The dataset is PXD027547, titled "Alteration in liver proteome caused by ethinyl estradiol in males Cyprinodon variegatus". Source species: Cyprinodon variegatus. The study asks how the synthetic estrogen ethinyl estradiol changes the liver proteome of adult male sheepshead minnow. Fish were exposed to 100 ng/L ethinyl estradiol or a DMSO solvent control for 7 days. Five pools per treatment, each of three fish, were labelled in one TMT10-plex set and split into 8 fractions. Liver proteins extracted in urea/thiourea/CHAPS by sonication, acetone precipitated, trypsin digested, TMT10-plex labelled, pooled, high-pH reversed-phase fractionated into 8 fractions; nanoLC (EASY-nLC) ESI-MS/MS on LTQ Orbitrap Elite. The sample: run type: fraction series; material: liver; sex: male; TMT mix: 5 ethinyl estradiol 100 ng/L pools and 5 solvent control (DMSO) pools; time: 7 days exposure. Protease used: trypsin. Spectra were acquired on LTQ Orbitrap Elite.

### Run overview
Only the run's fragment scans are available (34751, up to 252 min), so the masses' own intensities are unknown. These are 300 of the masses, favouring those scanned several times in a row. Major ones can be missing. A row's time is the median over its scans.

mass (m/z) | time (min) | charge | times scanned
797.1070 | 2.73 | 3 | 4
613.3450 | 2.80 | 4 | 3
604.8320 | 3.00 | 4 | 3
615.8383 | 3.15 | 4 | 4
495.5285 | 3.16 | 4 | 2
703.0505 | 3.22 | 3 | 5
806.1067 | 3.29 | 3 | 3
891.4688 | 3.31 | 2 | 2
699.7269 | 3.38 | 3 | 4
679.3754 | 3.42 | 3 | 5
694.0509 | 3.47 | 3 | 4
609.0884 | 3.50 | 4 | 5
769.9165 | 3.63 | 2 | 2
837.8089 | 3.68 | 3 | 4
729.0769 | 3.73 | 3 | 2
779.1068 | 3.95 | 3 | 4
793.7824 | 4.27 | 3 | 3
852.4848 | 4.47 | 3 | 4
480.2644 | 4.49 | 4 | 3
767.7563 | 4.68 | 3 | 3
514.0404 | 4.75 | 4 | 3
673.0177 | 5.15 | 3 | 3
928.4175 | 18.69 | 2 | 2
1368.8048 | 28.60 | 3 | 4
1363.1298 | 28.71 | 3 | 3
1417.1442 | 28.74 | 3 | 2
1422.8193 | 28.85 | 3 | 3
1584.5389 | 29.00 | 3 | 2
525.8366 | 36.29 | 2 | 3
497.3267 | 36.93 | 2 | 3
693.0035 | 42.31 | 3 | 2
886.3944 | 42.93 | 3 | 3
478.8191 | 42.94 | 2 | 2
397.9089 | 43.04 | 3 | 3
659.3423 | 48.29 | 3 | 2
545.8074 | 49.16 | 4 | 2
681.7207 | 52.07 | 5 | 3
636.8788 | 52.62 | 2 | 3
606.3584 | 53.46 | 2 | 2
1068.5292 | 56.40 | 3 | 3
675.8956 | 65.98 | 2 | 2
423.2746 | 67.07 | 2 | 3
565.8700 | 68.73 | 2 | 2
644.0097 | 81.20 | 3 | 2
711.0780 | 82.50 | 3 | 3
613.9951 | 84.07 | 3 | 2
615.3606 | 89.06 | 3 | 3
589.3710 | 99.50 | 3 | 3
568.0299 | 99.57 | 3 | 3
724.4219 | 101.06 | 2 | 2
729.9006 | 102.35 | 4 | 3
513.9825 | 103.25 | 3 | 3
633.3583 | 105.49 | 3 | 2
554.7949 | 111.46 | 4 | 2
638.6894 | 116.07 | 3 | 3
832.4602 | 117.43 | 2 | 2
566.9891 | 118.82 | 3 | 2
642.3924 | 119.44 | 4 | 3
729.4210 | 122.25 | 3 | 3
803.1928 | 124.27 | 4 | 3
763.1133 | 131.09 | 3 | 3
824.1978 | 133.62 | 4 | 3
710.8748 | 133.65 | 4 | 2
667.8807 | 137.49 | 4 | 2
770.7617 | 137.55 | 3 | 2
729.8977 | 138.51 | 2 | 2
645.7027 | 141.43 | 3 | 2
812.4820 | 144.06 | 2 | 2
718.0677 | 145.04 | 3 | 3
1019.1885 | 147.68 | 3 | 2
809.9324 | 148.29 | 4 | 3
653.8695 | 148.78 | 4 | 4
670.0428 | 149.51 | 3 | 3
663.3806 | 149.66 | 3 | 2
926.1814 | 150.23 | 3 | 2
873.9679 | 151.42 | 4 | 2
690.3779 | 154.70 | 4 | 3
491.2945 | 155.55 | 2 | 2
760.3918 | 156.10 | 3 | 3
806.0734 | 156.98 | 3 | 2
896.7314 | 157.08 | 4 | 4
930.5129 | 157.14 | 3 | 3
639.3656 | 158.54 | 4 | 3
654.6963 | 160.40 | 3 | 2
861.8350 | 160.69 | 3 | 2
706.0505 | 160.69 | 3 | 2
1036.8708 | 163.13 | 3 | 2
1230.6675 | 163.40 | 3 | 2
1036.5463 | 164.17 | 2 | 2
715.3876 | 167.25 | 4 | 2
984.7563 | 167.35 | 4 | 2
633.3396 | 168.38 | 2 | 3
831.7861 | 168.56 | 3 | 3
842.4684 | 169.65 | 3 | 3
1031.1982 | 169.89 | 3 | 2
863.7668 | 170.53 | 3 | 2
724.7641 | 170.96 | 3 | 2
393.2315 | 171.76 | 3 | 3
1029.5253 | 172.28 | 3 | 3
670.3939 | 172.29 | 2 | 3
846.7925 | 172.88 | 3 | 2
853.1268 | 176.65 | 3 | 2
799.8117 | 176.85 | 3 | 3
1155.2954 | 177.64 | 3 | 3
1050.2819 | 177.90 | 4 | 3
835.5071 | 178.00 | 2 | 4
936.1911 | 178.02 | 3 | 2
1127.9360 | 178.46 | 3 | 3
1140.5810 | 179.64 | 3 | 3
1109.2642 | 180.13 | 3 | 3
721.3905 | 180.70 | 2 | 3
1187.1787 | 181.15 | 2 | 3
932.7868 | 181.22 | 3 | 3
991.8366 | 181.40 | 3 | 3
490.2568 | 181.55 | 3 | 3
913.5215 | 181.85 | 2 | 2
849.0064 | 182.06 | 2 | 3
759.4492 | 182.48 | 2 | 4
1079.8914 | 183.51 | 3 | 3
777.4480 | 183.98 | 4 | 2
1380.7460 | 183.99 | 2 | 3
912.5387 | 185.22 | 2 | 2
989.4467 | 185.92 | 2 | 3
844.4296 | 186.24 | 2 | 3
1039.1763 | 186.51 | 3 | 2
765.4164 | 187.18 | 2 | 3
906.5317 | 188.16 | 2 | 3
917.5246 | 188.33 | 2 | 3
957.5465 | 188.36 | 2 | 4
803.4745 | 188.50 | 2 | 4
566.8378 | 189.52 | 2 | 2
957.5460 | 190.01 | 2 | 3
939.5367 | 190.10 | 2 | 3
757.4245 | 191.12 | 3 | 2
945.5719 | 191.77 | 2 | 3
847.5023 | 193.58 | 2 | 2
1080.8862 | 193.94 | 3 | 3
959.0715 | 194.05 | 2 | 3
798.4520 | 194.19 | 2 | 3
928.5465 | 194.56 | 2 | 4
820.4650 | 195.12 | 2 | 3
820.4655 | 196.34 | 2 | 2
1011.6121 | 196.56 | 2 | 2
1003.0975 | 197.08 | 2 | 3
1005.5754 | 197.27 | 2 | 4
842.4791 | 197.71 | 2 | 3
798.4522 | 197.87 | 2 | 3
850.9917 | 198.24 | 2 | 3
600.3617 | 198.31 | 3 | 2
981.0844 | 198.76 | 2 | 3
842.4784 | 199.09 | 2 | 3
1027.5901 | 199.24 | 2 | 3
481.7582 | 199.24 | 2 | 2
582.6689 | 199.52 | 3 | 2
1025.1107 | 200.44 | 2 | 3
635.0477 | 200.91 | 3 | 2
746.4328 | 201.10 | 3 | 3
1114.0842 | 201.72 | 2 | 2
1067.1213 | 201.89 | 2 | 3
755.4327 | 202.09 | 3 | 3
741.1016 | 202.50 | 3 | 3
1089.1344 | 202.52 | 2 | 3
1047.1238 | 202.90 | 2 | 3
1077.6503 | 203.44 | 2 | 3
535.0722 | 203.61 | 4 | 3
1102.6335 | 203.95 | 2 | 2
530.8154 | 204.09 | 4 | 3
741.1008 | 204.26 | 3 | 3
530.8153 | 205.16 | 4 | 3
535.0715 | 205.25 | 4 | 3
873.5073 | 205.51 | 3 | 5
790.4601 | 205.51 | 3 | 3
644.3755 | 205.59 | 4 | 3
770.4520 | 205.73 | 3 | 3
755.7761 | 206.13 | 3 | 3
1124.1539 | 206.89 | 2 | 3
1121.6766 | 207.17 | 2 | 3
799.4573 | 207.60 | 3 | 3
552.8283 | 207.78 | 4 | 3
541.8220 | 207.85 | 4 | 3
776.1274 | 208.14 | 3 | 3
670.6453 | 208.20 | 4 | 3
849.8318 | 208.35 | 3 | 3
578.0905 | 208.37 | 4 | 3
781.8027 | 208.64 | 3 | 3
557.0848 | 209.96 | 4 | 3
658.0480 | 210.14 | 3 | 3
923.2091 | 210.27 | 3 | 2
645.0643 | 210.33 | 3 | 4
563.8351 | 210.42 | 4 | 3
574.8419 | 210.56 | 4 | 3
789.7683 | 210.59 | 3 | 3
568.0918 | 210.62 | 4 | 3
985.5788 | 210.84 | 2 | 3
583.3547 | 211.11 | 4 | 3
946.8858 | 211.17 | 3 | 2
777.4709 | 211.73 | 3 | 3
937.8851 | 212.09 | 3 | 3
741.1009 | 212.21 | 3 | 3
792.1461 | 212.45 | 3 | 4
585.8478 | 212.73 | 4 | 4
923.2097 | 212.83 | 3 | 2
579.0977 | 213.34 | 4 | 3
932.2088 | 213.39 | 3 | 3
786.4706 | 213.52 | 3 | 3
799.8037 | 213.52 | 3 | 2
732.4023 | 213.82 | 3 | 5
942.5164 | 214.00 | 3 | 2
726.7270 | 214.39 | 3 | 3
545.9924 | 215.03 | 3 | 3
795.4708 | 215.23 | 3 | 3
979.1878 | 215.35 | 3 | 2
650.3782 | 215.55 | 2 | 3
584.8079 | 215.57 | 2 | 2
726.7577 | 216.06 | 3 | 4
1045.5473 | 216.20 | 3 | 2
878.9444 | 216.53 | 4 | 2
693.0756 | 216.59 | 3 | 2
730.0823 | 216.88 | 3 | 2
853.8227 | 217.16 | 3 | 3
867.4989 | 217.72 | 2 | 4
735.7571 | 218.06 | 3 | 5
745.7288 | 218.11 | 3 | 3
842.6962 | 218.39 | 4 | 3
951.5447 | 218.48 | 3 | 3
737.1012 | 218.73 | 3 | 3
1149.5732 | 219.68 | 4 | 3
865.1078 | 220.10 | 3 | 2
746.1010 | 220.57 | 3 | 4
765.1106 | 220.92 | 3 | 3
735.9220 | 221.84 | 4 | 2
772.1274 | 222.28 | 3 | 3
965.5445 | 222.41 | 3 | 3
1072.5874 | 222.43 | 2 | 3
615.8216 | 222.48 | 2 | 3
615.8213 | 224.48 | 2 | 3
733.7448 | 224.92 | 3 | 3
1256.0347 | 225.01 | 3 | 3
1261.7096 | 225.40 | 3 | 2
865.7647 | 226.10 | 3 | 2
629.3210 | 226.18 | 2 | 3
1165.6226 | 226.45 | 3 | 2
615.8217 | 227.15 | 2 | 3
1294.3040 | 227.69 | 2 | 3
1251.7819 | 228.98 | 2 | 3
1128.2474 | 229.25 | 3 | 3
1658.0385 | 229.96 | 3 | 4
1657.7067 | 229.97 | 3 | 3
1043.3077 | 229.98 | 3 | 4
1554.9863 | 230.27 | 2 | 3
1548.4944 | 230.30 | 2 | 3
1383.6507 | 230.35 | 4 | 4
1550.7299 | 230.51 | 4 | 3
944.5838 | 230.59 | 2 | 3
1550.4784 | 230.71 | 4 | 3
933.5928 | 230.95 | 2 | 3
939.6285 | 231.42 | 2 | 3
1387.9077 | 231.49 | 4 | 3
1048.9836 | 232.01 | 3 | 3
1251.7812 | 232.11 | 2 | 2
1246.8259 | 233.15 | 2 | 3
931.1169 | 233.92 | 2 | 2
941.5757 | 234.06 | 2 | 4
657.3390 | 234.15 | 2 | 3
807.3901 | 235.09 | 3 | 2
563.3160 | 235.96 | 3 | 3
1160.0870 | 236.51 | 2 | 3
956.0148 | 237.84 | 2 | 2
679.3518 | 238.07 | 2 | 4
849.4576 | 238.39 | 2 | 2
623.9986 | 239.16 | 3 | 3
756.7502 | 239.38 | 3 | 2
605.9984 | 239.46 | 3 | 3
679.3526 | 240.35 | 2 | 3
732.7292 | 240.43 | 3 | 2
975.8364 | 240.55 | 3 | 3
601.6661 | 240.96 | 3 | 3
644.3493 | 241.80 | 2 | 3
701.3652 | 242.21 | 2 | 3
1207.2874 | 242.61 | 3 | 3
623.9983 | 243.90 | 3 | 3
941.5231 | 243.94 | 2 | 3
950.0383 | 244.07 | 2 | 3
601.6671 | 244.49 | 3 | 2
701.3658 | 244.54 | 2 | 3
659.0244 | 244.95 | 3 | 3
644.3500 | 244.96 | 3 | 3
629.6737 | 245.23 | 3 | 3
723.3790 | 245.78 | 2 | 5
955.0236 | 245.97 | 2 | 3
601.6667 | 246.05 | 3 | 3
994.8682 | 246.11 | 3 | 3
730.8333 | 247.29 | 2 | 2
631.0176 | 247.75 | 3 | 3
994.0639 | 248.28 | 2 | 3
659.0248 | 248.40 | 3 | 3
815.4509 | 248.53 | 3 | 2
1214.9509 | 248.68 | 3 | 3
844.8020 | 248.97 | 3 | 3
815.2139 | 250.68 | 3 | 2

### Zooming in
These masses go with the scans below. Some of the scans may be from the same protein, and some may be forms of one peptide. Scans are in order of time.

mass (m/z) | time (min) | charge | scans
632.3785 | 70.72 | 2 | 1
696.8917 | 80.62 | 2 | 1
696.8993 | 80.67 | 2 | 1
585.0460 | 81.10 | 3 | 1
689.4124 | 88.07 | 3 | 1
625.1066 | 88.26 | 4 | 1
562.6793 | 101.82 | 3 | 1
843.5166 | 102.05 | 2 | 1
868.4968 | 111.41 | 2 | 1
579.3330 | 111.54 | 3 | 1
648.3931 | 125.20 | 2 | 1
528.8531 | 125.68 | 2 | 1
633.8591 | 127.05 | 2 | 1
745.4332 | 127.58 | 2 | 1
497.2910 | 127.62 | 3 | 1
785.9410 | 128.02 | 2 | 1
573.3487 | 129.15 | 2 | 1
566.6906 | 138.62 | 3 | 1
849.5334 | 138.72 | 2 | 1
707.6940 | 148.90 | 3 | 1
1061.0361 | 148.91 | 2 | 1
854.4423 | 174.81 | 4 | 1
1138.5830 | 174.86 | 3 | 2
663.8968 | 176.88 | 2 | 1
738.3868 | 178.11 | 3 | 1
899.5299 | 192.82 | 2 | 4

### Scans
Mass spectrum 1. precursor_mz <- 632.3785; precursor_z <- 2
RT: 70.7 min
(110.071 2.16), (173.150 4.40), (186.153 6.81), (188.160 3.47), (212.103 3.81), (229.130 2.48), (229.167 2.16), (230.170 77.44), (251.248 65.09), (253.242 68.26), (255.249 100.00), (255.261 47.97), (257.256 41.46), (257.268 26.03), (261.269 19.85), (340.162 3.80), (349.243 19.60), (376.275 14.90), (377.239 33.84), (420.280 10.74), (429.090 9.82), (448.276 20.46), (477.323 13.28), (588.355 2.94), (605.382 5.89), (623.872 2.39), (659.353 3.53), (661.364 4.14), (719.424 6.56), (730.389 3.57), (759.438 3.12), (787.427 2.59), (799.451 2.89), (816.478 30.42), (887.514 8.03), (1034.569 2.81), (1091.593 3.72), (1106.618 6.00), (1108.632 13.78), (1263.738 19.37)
Call: [TMT6plex]-FAPNQTK[TMT6plex]
P(correct): 0.99
Peaks accounted for:
230.17 whole tag
340.16 int(PNQ)
349.24 a1
376.28 y1
377.24 b1
420.28 a2
448.28 b2
477.32 y2
588.36 y3-17
605.38 y3
719.42 y4
759.44 a5
787.43 b5
799.45 y5-17
816.48 y5
887.51 y6
1263.74 prec

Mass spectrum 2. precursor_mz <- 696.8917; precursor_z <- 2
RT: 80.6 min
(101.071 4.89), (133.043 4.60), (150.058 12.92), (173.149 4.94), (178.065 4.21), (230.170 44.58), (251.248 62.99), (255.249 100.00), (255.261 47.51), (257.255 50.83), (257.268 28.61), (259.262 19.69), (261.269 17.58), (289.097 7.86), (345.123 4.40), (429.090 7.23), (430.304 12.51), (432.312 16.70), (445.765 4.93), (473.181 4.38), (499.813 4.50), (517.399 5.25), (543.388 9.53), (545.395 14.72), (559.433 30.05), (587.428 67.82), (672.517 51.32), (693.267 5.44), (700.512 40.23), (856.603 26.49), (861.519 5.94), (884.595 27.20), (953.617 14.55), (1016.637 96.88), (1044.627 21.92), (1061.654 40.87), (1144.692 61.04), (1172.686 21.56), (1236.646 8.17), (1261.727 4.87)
Call: [TMT6plex]-K[TMT6plex]LPSC[Carbamidomethyl]QAM
P(correct): 0.99
Peaks accounted for:
101.07 imm Q
133.04 imm C(cam)
150.06 y1
230.17 whole tag
345.12 int(PSC[Carbamidomethyl])
473.18 int(PSC[Carbamidomethyl]Q)
559.43 a1
587.43 b1
672.52 a2
693.27 y6
700.51 b2
856.60 a4
884.60 b4
1016.64 a5
1044.63 b5
1144.69 a6
1172.69 b6

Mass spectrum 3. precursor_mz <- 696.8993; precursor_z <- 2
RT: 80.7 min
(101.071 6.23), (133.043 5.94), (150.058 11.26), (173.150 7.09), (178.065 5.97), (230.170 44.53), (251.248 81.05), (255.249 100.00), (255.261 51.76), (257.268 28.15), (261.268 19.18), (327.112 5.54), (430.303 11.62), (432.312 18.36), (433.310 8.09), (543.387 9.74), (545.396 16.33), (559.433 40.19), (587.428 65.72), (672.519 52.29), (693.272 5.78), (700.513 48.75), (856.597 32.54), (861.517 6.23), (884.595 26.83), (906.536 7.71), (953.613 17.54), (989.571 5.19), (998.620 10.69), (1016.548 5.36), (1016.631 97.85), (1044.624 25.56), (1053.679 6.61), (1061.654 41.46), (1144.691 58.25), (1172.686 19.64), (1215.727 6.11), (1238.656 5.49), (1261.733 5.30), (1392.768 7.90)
The same precursor as scan 2 and at about the same time. Recurring here: that scan's b1, b2, b4, b5, b6, y1 and y6.
Call: [TMT6plex]-K[TMT6plex]LPSC[Carbamidomethyl]QAM
P(correct): 0.90
Peaks accounted for:
101.07 imm Q
133.04 imm C(cam)
150.06 y1
230.17 whole tag
559.43 a1
587.43 b1
672.52 a2
693.27 y6
700.51 b2
856.60 a4
884.60 b4
1016.63 a5
1044.62 b5
1144.69 a6
1172.69 b6
1392.77 prec

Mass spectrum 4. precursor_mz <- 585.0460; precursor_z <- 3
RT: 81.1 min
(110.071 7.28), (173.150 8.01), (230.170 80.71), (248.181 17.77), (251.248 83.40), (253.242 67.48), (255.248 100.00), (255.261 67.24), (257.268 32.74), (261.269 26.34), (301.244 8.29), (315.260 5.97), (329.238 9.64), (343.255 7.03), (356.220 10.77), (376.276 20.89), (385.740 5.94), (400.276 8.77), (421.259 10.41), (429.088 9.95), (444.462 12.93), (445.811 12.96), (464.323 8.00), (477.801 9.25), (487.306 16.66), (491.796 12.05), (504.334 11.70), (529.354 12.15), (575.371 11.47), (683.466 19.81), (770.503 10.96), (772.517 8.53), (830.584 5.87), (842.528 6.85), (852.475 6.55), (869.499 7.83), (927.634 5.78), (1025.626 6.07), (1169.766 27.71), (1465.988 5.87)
Call: [TMT6plex]-LVSPEAPPK[TMT6plex]K[TMT6plex]
P(correct): 0.80
Peaks accounted for:
230.17 whole tag
315.26 a1
343.26 b1
376.28 y1
464.32 y4^2
529.35 b3
830.58 y3
927.63 y4

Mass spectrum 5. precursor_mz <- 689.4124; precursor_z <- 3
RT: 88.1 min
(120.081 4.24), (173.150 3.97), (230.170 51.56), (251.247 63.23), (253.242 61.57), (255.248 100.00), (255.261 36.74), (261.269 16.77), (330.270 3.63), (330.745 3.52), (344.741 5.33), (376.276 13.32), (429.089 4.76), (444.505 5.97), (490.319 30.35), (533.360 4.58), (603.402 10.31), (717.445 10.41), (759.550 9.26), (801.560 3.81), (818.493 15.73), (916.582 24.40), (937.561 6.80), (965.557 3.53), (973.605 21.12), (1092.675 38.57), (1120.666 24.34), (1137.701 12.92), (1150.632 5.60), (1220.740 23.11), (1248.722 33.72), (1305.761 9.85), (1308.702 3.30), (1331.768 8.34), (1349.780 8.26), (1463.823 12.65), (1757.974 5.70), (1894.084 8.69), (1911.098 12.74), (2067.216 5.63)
Call: [TMT6plex]-TK[TMT6plex]VEGFQTNINK[TMT6plex]
P(correct): 0.99
Peaks accounted for:
120.08 imm F
230.17 whole tag
344.74 b2^2
376.28 y1
490.32 y2
603.40 y3
717.45 y4
759.55 a3
818.49 y5
916.58 b4
973.61 b5
1092.68 a6
1120.67 b6
1150.63 y8
1220.74 a7
1248.72 b7
1331.77 b8-18
1349.78 b8
1463.82 b9

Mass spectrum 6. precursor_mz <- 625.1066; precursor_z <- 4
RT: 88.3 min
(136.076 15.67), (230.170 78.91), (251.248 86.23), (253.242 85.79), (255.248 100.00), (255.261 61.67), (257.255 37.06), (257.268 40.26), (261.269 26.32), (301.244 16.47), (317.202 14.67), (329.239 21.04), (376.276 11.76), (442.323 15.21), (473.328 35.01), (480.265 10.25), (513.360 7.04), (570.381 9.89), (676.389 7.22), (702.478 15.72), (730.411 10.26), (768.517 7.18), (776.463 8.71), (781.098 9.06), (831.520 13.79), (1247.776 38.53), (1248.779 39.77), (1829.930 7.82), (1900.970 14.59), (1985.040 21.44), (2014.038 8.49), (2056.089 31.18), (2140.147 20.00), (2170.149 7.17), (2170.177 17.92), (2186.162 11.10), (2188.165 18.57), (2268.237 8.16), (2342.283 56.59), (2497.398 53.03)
Call: [TMT6plex]-VIAGC[Carbamidomethyl]YTEK[TMT6plex]GEEGLRK[TMT6plex]
P(correct): 0.99
Peaks accounted for:
136.08 imm Y
230.17 whole tag
301.24 a1
329.24 b1
376.28 y1
442.32 b2
513.36 b3
570.38 b4
702.48 y4
730.41 b5
831.52 y5
1985.04 y13
2056.09 y14
2497.40 prec

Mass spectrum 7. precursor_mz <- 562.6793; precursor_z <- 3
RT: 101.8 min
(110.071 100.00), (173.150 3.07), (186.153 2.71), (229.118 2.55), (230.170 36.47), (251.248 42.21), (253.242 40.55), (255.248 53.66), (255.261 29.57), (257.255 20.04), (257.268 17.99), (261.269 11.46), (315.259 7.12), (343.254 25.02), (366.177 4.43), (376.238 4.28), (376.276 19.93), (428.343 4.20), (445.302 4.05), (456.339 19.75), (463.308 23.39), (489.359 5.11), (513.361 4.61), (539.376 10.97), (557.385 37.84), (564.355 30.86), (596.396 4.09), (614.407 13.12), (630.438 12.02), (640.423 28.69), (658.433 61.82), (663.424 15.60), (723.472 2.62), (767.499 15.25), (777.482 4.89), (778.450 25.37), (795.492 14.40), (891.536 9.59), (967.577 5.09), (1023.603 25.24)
Call: [TMT6plex]-LITTHLDVTSK[TMT6plex]
P(correct): 0.99
Peaks accounted for:
110.07 imm H
229.12 int(LD)
230.17 whole tag
315.26 a1
343.25 b1
366.18 int(HLD)
376.28 y1
428.34 a2
456.34 b2
463.31 y2
539.38 b3-18
557.39 b3
564.36 y3
630.44 a4
640.42 b4-18
658.43 b4
663.42 y4
767.50 a5
777.48 b5-18
778.45 y5
795.49 b5
891.54 y6
1023.60 b7

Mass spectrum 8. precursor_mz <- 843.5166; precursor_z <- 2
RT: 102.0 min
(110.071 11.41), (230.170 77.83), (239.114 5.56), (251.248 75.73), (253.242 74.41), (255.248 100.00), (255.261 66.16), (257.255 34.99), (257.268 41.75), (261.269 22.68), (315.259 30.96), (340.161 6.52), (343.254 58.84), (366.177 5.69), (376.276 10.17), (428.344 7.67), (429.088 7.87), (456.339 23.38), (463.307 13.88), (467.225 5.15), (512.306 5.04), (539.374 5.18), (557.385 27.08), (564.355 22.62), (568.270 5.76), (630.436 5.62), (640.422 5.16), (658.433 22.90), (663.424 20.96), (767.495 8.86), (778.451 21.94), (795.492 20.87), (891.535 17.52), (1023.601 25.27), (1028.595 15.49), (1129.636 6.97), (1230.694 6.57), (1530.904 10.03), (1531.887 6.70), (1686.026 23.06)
Same neutral mass as scan 7, in a different charge state and at about the same time. Recurring here: that scan's b5, b7, y1, y2, y3, y4, y5 and y6.
Call: [TMT6plex]-LITTHLDVTSK[TMT6plex]
P(correct): 0.99
Peaks accounted for:
110.07 imm H
230.17 whole tag
315.26 a1
340.16 int(TTH)
343.25 b1
366.18 int(HLD)
376.28 y1
428.34 a2
456.34 b2
463.31 y2
467.23 int(THLD)
512.31 b7^2
539.37 b3-18
557.39 b3
564.36 y3
630.44 a4
640.42 b4-18
658.43 b4
663.42 y4
767.50 a5
778.45 y5
795.49 b5
891.54 y6
1023.60 b7
1028.60 y7
1129.64 y8
1230.69 y9
1686.03 prec

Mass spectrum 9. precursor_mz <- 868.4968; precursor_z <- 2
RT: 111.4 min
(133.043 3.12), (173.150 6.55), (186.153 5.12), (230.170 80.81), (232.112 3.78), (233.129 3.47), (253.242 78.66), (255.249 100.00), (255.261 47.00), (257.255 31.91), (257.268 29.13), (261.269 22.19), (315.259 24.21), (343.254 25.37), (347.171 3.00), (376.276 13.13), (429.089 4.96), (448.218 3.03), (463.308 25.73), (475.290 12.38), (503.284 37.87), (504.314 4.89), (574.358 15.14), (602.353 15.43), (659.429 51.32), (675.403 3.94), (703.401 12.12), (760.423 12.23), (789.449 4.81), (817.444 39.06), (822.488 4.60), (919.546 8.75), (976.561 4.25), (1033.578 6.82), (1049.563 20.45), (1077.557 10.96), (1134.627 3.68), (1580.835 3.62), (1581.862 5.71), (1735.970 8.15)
Call: [TMT6plex]-IC[Carbamidomethyl]VTGGPYPVSK[TMT6plex]
P(correct): 0.99
Peaks accounted for:
133.04 imm C(cam)
230.17 whole tag
315.26 a1
343.25 b1
376.28 y1
463.31 y2
475.29 a2
503.28 b2
574.36 a3
602.35 b3
659.43 y4
675.40 a4
703.40 b4
760.42 b5
789.45 a6
817.44 b6
822.49 y5
919.55 y6
976.56 y7
1033.58 y8
1049.56 a8
1077.56 b8
1134.63 y9
1735.97 prec

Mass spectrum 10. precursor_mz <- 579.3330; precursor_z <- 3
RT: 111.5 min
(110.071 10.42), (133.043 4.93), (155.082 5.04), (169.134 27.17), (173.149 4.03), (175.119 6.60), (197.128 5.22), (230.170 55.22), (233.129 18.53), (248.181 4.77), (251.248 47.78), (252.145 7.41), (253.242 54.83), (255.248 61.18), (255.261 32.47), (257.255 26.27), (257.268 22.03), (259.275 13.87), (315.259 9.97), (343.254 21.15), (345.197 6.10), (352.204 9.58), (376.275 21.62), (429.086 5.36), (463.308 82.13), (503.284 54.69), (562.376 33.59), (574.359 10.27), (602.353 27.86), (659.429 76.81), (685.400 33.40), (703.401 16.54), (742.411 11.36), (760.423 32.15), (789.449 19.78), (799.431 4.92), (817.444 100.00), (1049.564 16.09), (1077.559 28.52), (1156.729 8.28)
Same neutral mass as scan 9, in a different charge state and at about the same time. The peaks in common include that scan's b3, b4, b5, b6, b8, y1, y2 and y4.
Call: [TMT6plex]-IC[Carbamidomethyl]VTGGPYPVSK[TMT6plex]
P(correct): 0.99
Peaks accounted for:
133.04 imm C(cam)
155.08 int(GP)
169.13 int(PV-28)
197.13 int(PV)
230.17 whole tag
315.26 a1
343.25 b1
376.28 y1
463.31 y2
503.28 b2
562.38 y3
574.36 a3
602.35 b3
659.43 y4
703.40 b4
742.41 b5-18
760.42 b5
789.45 a6
799.43 b6-18
817.44 b6
1049.56 a8
1077.56 b8

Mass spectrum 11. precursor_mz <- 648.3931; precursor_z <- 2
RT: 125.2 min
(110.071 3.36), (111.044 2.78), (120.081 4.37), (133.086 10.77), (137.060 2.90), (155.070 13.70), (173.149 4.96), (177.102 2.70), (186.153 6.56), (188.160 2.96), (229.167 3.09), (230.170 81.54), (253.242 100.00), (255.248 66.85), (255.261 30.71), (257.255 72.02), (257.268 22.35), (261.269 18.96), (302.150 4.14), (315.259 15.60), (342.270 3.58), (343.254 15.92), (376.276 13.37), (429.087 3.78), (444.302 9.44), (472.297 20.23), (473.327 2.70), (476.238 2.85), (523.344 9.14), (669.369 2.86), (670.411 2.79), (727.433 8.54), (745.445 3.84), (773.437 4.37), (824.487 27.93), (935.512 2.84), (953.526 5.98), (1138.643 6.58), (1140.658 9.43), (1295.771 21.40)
Call: [TMT6plex]-IEPGFFK[TMT6plex]
P(correct): 0.99
Peaks accounted for:
120.08 imm F
230.17 whole tag
302.15 int(PGF)
315.26 a1
343.25 b1
376.28 y1
444.30 a2
472.30 b2
523.34 y2
670.41 y3
727.43 y4
745.45 a5
773.44 b5
824.49 y5
935.51 y6-18
953.53 y6
1295.77 prec

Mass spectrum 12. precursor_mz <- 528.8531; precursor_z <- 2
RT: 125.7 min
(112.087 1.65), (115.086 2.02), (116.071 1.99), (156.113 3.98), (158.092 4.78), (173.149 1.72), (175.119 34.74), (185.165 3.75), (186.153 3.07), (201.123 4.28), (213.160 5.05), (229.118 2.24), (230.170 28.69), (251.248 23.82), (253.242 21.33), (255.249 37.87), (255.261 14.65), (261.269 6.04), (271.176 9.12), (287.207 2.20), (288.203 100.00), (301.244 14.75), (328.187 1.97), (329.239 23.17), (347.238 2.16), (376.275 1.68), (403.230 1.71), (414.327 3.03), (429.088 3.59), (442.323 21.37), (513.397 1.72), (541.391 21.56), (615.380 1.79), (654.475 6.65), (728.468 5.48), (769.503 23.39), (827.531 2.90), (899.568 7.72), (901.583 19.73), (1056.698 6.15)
Call: [TMT6plex]-VIVLDIR
P(correct): 0.99
Peaks accounted for:
112.09 imm R-17
158.09 y1-17
175.12 y1
185.17 int(IV-28)
201.12 int(LD-28)
213.16 int(IV)
229.12 int(LD)
230.17 whole tag
271.18 y2-17
288.20 y2
301.24 a1
328.19 int(VLD)
329.24 b1
403.23 y3
414.33 a2
442.32 b2
513.40 a3
541.39 b3
615.38 y5
654.48 b4
728.47 y6
769.50 b5
1056.70 prec

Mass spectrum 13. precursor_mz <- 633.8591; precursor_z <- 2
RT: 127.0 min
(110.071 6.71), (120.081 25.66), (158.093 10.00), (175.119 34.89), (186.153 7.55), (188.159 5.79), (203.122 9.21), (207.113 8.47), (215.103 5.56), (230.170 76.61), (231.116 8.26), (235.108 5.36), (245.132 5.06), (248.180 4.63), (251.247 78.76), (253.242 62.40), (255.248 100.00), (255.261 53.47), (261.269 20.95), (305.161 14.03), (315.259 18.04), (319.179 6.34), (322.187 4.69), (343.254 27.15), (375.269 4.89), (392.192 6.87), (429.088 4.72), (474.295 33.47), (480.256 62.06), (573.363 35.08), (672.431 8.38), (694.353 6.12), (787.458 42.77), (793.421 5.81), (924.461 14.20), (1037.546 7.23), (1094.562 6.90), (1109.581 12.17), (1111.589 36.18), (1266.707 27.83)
Call: [TMT6plex]-LMVVDASFR
P(correct): 0.99
Peaks accounted for:
120.08 imm F
158.09 y1-17
175.12 y1
230.17 whole tag
305.16 y2-17
315.26 a1
322.19 y2
343.25 b1
392.19 y3-17
474.30 b2
480.26 y4
573.36 b3
672.43 b4
694.35 y6
787.46 b5
793.42 y7
924.46 y8
1266.71 prec

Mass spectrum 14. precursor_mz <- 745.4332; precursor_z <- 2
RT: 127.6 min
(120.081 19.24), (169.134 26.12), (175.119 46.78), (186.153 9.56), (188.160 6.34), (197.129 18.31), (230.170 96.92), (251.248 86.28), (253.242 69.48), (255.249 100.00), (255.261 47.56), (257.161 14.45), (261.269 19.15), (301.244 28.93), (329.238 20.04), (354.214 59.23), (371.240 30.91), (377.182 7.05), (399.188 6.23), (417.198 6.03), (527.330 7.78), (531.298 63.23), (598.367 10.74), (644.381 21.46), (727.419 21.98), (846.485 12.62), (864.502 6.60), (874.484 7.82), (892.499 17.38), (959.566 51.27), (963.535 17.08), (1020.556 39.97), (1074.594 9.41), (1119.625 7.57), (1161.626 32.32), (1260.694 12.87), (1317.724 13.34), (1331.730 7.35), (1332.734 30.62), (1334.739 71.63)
Call: [TMT6plex]-VSDITFAGVPVR
P(correct): 0.99
Peaks accounted for:
120.08 imm F
169.13 int(VP-28)
175.12 y1
197.13 int(VP)
230.17 whole tag
257.16 y2-17
301.24 a1
329.24 b1
354.21 y3-17
371.24 y3
377.18 int(TFAG)
417.20 int(SDIT)
527.33 y5
531.30 b3
598.37 y6
644.38 b4
727.42 b5-18
846.49 y8
864.50 a6
874.48 b6-18
892.50 b6
959.57 y9
963.54 b7
1020.56 b8
1074.59 y10
1119.63 b9
1161.63 y11

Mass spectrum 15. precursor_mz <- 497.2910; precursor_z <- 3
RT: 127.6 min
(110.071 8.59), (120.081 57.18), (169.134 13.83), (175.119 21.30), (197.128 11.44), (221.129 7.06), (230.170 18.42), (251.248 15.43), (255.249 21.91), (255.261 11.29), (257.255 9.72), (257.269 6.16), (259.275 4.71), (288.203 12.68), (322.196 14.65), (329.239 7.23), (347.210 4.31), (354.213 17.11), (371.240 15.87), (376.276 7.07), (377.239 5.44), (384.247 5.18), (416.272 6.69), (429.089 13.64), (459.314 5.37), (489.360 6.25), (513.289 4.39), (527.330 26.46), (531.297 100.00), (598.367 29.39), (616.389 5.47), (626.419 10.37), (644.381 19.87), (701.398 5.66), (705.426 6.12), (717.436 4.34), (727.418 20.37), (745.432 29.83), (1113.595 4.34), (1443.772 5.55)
The same neutral mass as scan 14, at another charge and at about the same time. The peaks in common include scan 14's b1, b3, b4, y1, y3, y5 and y6.
Call: [TMT6plex]-VSDITFAGVPVR
P(correct): 0.99
Peaks accounted for:
120.08 imm F
169.13 int(VP-28)
175.12 y1
197.13 int(VP)
230.17 whole tag
329.24 b1
354.21 y3-17
371.24 y3
416.27 b2
513.29 b3-18
527.33 y5
531.30 b3
598.37 y6
616.39 a4
644.38 b4
717.44 a5
727.42 b5-18
745.43 b5

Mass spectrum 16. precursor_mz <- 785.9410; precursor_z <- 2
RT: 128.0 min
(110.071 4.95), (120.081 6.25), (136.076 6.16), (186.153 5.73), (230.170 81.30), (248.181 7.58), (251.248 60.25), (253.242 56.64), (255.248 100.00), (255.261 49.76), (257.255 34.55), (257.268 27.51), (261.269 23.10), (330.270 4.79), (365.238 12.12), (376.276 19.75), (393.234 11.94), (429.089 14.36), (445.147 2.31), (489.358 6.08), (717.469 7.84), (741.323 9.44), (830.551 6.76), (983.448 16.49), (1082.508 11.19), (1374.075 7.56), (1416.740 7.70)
Call: [TMT6plex]-YMGC[Carbamidomethyl]IEVLK[TMT6plex]
P(correct): 0.95
Peaks accounted for:
136.08 imm Y
230.17 whole tag
365.24 a1
376.28 y1
393.23 b1
489.36 y2
717.47 y4
741.32 b4
830.55 y5
983.45 b6
1082.51 b7

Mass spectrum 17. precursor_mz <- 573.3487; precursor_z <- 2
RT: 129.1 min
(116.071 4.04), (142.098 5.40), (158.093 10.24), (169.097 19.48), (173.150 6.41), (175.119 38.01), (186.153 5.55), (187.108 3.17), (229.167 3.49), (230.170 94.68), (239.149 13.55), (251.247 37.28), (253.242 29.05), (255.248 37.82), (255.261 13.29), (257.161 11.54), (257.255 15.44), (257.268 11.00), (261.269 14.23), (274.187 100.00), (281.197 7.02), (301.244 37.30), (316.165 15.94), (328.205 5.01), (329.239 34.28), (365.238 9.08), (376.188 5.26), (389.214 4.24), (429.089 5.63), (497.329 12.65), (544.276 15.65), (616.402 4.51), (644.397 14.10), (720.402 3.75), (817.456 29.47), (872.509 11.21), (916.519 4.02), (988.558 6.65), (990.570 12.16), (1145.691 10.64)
Call: [TMT6plex]-VPAFLDVR
P(correct): 0.99
Peaks accounted for:
158.09 y1-17
169.10 int(PA)
175.12 y1
230.17 whole tag
257.16 y2-17
274.19 y2
301.24 a1
316.17 int(PAF)
329.24 b1
376.19 int(FLD)
389.21 y3
497.33 b3
544.28 int(PAFLD)
616.40 a4
644.40 b4
720.40 y6
817.46 y7
872.51 b6
1145.69 prec

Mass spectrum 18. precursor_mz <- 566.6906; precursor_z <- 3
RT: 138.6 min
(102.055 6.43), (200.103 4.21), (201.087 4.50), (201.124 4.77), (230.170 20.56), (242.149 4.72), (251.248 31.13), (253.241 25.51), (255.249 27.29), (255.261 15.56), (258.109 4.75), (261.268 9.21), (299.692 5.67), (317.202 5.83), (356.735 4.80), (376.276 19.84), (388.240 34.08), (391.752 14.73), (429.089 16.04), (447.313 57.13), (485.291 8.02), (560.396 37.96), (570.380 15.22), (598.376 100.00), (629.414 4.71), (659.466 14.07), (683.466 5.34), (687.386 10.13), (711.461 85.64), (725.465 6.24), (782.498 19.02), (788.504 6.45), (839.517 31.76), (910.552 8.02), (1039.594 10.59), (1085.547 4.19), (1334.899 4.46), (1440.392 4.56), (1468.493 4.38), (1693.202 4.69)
Call: [TMT6plex]-SAPLLAGAEVLAK[TMT6plex]
P(correct): 0.99
Peaks accounted for:
102.06 imm E
200.10 int(AGA)
201.09 int(AE)
230.17 whole tag
242.15 int(LAG)
258.11 int(GAE)
317.20 b1
376.28 y1
388.24 b2
447.31 y2
485.29 b3
560.40 y3
570.38 a4
598.38 b4
659.47 y4
683.47 a5
711.46 b5
782.50 b6
788.50 y5
839.52 b7
910.55 b8
1039.59 b9

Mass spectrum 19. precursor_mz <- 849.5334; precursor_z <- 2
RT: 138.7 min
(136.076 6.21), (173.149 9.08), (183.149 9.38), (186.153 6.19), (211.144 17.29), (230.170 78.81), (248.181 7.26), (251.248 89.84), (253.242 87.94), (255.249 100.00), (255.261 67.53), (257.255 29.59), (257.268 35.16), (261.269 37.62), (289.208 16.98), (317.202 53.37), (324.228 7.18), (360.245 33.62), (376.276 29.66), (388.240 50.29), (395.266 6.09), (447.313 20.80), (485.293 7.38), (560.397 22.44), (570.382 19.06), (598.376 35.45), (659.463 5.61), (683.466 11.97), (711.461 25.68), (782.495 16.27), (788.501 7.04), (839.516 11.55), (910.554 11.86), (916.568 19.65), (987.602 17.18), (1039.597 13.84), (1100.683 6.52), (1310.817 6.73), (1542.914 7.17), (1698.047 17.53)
Same neutral mass as scan 18, in a different charge state and at about the same time. Recurring here: scan 18's b7, b8, b9, y1, y2, y3, y4 and y5.
Call: [TMT6plex]-SAPLLAGAEVLAK[TMT6plex]
P(correct): 0.99
Peaks accounted for:
230.17 whole tag
289.21 a1
317.20 b1
324.23 int(PLL)
360.25 a2
376.28 y1
388.24 b2
395.27 int(APLL)
447.31 y2
485.29 b3
560.40 y3
570.38 a4
598.38 b4
659.46 y4
683.47 a5
711.46 b5
782.50 b6
788.50 y5
839.52 b7
910.55 b8
916.57 y7
987.60 y8
1039.60 b9
1100.68 y9
1310.82 y11
1698.05 prec

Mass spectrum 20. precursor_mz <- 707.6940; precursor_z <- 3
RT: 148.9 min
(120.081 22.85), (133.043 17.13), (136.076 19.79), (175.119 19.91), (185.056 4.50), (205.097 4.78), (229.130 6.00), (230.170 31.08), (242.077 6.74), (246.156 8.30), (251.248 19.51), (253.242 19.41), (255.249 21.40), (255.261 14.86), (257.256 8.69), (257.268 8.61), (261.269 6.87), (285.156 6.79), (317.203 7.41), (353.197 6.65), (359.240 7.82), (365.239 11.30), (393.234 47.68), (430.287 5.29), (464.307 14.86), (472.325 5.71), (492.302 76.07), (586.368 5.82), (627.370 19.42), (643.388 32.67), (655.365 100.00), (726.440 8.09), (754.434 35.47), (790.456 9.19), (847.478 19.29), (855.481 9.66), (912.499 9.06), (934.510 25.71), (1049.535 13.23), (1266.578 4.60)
Call: [TMT6plex]-YVYVTGC[Carbamidomethyl]DSGFGNLLAR
P(correct): 0.99
Peaks accounted for:
120.08 imm F
133.04 imm C(cam)
136.08 imm Y
175.12 y1
205.10 int(GF)
229.13 y2-17
230.17 whole tag
246.16 y2
285.16 int(GNL)
359.24 y3
365.24 a1
393.23 b1
464.31 a2
472.33 y4
492.30 b2
586.37 y5
627.37 a3
643.39 y6
655.37 b3
726.44 a4
754.43 b4
790.46 y7
847.48 y8
855.48 b5
912.50 b6
934.51 y9
1049.54 y10
1266.58 y12

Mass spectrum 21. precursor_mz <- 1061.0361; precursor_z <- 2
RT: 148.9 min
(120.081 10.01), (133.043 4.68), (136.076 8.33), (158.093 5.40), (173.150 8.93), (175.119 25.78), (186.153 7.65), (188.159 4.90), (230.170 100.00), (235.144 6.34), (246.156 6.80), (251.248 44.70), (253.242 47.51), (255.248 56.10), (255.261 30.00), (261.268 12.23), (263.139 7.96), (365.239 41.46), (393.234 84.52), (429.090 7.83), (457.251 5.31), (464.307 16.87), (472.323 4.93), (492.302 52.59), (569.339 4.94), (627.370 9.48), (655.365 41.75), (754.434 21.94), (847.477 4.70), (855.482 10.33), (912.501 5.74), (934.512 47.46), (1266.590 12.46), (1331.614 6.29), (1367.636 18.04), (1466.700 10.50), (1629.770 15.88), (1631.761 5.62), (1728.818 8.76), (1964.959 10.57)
The same neutral mass as scan 20, at another charge and at about the same time. Recurring here: that scan's b5, b6, y1, y2, y4, y8, y9 and y12.
Call: [TMT6plex]-YVYVTGC[Carbamidomethyl]DSGFGNLLAR
P(correct): 0.99
Peaks accounted for:
120.08 imm F
133.04 imm C(cam)
136.08 imm Y
158.09 y1-17
175.12 y1
230.17 whole tag
235.14 int(VY-28)
246.16 y2
263.14 int(VY)
365.24 a1
393.23 b1
464.31 a2
472.32 y4
492.30 b2
569.34 y5-17
627.37 a3
655.37 b3
754.43 b4
847.48 y8
855.48 b5
912.50 b6
934.51 y9
1266.59 y12
1331.61 b10
1367.64 y13
1466.70 y14
1629.77 y15

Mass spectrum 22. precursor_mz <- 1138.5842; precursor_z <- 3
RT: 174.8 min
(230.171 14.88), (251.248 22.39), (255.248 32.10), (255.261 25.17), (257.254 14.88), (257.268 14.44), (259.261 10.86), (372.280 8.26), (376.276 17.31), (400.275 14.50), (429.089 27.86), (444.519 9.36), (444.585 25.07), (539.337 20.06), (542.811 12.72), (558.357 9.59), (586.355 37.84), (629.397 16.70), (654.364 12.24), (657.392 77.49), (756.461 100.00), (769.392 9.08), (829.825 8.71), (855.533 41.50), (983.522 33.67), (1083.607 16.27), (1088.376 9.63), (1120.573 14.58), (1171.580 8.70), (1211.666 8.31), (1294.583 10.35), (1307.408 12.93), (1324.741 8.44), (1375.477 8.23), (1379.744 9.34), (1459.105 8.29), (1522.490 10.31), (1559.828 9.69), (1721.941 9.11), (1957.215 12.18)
Call: [TMT6plex]-GLWAVVNNAGIAVPSGPC[Carbamidomethyl]DWHTLDDYK[TMT6plex]
P(correct): 0.99
Peaks accounted for:
230.17 whole tag
372.28 a2
376.28 y1
400.28 b2
539.34 y2
558.36 a3
586.36 b3
629.40 a4
654.36 y3
657.39 b4
756.46 b5
769.39 y4
855.53 b6
983.52 y6
1083.61 b8
1120.57 y7
1211.67 b10
1324.74 b11

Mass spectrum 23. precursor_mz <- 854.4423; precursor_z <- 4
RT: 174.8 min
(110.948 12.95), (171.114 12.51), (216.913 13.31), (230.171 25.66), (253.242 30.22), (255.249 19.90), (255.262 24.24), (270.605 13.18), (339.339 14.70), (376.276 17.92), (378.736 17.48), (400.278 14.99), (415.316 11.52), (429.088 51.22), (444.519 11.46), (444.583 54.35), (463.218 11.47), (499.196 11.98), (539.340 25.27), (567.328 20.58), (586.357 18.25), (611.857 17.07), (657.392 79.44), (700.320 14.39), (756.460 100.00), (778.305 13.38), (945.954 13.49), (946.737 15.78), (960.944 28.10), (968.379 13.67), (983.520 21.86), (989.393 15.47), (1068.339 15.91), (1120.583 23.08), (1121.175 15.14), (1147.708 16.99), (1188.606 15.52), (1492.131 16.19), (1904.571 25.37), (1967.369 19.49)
Call: [TMT6plex]-GLWAVVNNAGIAVPSGPC[Carbamidomethyl]DWHTLDDYK[TMT6plex] as its M+1 isotope
P(correct): 0.90
Peaks accounted for:
230.17 whole tag
376.28 y1
400.28 b2
499.20 int(PSGPC[Carbamidomethyl])
539.34 y2
586.36 b3
657.39 b4
756.46 b5
983.52 y6
1120.58 y7

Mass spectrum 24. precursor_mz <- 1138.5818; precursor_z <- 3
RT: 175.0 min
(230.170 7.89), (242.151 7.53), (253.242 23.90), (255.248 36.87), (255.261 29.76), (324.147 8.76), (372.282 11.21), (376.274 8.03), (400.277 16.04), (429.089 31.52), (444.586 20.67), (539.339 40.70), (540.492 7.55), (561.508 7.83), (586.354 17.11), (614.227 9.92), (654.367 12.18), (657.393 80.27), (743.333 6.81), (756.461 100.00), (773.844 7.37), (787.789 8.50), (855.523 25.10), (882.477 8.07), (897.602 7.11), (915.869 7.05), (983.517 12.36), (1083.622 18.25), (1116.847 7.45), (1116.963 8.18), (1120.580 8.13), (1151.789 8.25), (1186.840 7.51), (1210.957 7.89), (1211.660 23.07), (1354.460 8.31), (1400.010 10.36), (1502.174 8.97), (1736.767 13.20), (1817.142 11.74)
Same precursor as scan 22 and at about the same time. Recurring here: that scan's b6, b8, b10, y1, y2, y3, y6 and y7.
Call: [TMT6plex]-GLWAVVNNAGIAVPSGPC[Carbamidomethyl]DWHTLDDYK[TMT6plex]
P(correct): 0.99
Peaks accounted for:
230.17 whole tag
242.15 int(AGI)
324.15 int(WH)
372.28 a2
376.27 y1
400.28 b2
539.34 y2
586.35 b3
614.23 int(PSGPC[Carbamidomethyl]D)
654.37 y3
657.39 b4
756.46 b5
855.52 b6
882.48 y5
983.52 y6
1083.62 b8
1120.58 y7
1211.66 b10

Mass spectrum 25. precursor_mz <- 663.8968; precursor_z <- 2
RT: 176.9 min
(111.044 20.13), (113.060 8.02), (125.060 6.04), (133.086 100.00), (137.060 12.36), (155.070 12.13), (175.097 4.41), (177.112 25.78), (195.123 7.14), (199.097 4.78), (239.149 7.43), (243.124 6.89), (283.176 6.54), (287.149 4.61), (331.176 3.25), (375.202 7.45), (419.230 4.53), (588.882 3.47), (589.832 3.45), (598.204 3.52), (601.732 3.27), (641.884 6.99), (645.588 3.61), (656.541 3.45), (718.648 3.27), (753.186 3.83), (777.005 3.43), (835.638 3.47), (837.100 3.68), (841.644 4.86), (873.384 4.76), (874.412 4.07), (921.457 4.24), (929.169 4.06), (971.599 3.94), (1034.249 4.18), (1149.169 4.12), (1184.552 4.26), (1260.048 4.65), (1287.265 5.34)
Call: no reliable match

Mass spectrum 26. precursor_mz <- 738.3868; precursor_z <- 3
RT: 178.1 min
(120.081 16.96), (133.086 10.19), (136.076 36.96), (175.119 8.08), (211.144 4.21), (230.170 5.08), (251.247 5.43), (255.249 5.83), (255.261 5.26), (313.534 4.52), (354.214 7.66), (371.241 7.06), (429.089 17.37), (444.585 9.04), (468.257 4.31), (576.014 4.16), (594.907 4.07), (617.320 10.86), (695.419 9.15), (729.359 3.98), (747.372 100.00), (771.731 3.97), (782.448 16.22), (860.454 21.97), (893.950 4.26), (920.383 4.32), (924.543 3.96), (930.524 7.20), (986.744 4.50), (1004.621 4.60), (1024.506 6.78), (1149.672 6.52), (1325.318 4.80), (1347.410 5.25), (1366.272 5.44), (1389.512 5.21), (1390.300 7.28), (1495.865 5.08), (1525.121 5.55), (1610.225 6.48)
Call: [TMT6plex]-ATETDIYNFFSPLNPVR
P(correct): 0.90
Peaks accounted for:
120.08 imm F
136.08 imm Y
175.12 y1
211.14 int(PL)
230.17 whole tag
354.21 y3-17
371.24 y3
468.26 y4-17
695.42 y6
729.36 b5-18
747.37 b5
782.45 y7
860.45 b6

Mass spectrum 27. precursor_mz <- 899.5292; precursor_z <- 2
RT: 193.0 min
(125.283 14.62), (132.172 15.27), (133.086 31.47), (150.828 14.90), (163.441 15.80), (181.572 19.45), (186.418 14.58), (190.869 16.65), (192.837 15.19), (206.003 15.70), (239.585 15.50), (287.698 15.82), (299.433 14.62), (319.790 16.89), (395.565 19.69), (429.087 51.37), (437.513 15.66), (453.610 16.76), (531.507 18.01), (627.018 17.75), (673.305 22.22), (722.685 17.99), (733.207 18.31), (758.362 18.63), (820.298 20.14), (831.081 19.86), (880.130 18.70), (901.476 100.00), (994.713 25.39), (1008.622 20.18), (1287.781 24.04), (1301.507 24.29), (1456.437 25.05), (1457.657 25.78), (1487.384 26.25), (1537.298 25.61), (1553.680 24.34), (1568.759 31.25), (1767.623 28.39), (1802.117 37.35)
Call: none found

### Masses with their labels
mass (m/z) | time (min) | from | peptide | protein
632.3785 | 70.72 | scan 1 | [TMT6plex]-FAPNQTK[TMT6plex] | EPB41L3
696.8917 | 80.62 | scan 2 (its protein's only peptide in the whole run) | [TMT6plex]-K[TMT6plex]LPSC[Carbamidomethyl]QAM | Flavin-containing monooxygenase (A0A3Q2DPN1) (rests on one peptide)
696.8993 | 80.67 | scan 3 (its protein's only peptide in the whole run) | [TMT6plex]-K[TMT6plex]LPSC[Carbamidomethyl]QAM | Flavin-containing monooxygenase (A0A3Q2DPN1) (rests on one peptide)
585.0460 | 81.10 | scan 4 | [TMT6plex]-LVSPEAPPK[TMT6plex]K[TMT6plex] (uncertain) | EPB41L3, if the peptide is right
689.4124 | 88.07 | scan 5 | [TMT6plex]-TK[TMT6plex]VEGFQTNINK[TMT6plex] | Proteasome activator complex subunit 2 (A0A3Q2FGZ1)
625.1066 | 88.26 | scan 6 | [TMT6plex]-VIAGC[Carbamidomethyl]YTEK[TMT6plex]GEEGLRK[TMT6plex] | Retinol dehydrogenase 7-like (A0A3Q2CP54)
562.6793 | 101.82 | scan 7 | [TMT6plex]-LITTHLDVTSK[TMT6plex] | Retinol dehydrogenase 7-like (A0A3Q2CP54)
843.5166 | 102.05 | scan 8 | [TMT6plex]-LITTHLDVTSK[TMT6plex] | Retinol dehydrogenase 7-like (A0A3Q2CP54)
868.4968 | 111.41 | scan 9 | [TMT6plex]-IC[Carbamidomethyl]VTGGPYPVSK[TMT6plex] | Retinol dehydrogenase 7-like (A0A3Q2CP54)
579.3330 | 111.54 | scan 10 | [TMT6plex]-IC[Carbamidomethyl]VTGGPYPVSK[TMT6plex] | Retinol dehydrogenase 7-like (A0A3Q2CP54)
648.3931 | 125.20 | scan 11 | [TMT6plex]-IEPGFFK[TMT6plex] | Retinol dehydrogenase 7-like (A0A3Q2CP54)
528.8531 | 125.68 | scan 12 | [TMT6plex]-VIVLDIR | Proteasome activator complex subunit 2 (A0A3Q2FGZ1)
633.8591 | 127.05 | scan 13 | [TMT6plex]-LMVVDASFR | Neutral cholesterol ester hydrolase 1 (A0A3Q2DBA8)
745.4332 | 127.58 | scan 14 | [TMT6plex]-VSDITFAGVPVR | Neutral cholesterol ester hydrolase 1 (A0A3Q2DBA8)
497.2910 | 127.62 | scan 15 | [TMT6plex]-VSDITFAGVPVR | Neutral cholesterol ester hydrolase 1 (A0A3Q2DBA8)
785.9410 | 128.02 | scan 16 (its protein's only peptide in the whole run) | [TMT6plex]-YMGC[Carbamidomethyl]IEVLK[TMT6plex] | SHC (Src homology 2 domain containing) transforming protein 2 (A0A3Q2EFH6) (rests on one peptide)
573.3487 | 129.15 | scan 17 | [TMT6plex]-VPAFLDVR | Neutral cholesterol ester hydrolase 1 (A0A3Q2DBA8)
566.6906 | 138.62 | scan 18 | [TMT6plex]-SAPLLAGAEVLAK[TMT6plex] | Neutral cholesterol ester hydrolase 1 (A0A3Q2DBA8)
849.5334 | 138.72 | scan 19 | [TMT6plex]-SAPLLAGAEVLAK[TMT6plex] | Neutral cholesterol ester hydrolase 1 (A0A3Q2DBA8)
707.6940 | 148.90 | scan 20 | [TMT6plex]-YVYVTGC[Carbamidomethyl]DSGFGNLLAR | Retinol dehydrogenase 7-like (A0A3Q2CP54)
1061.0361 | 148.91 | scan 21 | [TMT6plex]-YVYVTGC[Carbamidomethyl]DSGFGNLLAR | Retinol dehydrogenase 7-like (A0A3Q2CP54)
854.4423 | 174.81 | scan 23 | [TMT6plex]-GLWAVVNNAGIAVPSGPC[Carbamidomethyl]DWHTLDDYK[TMT6plex] as its M+1 isotope | Retinol dehydrogenase 7-like (A0A3Q2CP54)
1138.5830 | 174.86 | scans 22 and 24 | [TMT6plex]-GLWAVVNNAGIAVPSGPC[Carbamidomethyl]DWHTLDDYK[TMT6plex] | Retinol dehydrogenase 7-like (A0A3Q2CP54)
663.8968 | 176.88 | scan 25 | unknown | -
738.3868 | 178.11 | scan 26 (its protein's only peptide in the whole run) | [TMT6plex]-ATETDIYNFFSPLNPVR | Heterogeneous nuclear ribonucleoprotein H1 (A0A3Q2D067) (rests on one peptide)
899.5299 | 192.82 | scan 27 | unknown | -

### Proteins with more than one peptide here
- Scans 5 and 12: 2 peptides of Proteasome activator complex subunit 2 (A0A3Q2FGZ1). These scans cover residues 161-172 and 210-216 of its 245 residues.
- Scans 6, 7, 8, 9, 10, 11, 20, 21, 22, 23 and 24: 6 peptides of Retinol dehydrogenase 7-like (A0A3Q2CP54). These scans cover residues 31-47, 56-71, 77-87, 105-131, 169-180 and 204-210 of its 319 residues.
- Scans 13, 14, 15, 17, 18 and 19: 4 peptides of Neutral cholesterol ester hydrolase 1 (A0A3Q2DBA8). These scans cover residues 34-42, 92-103 and 327-347 of its 419 residues.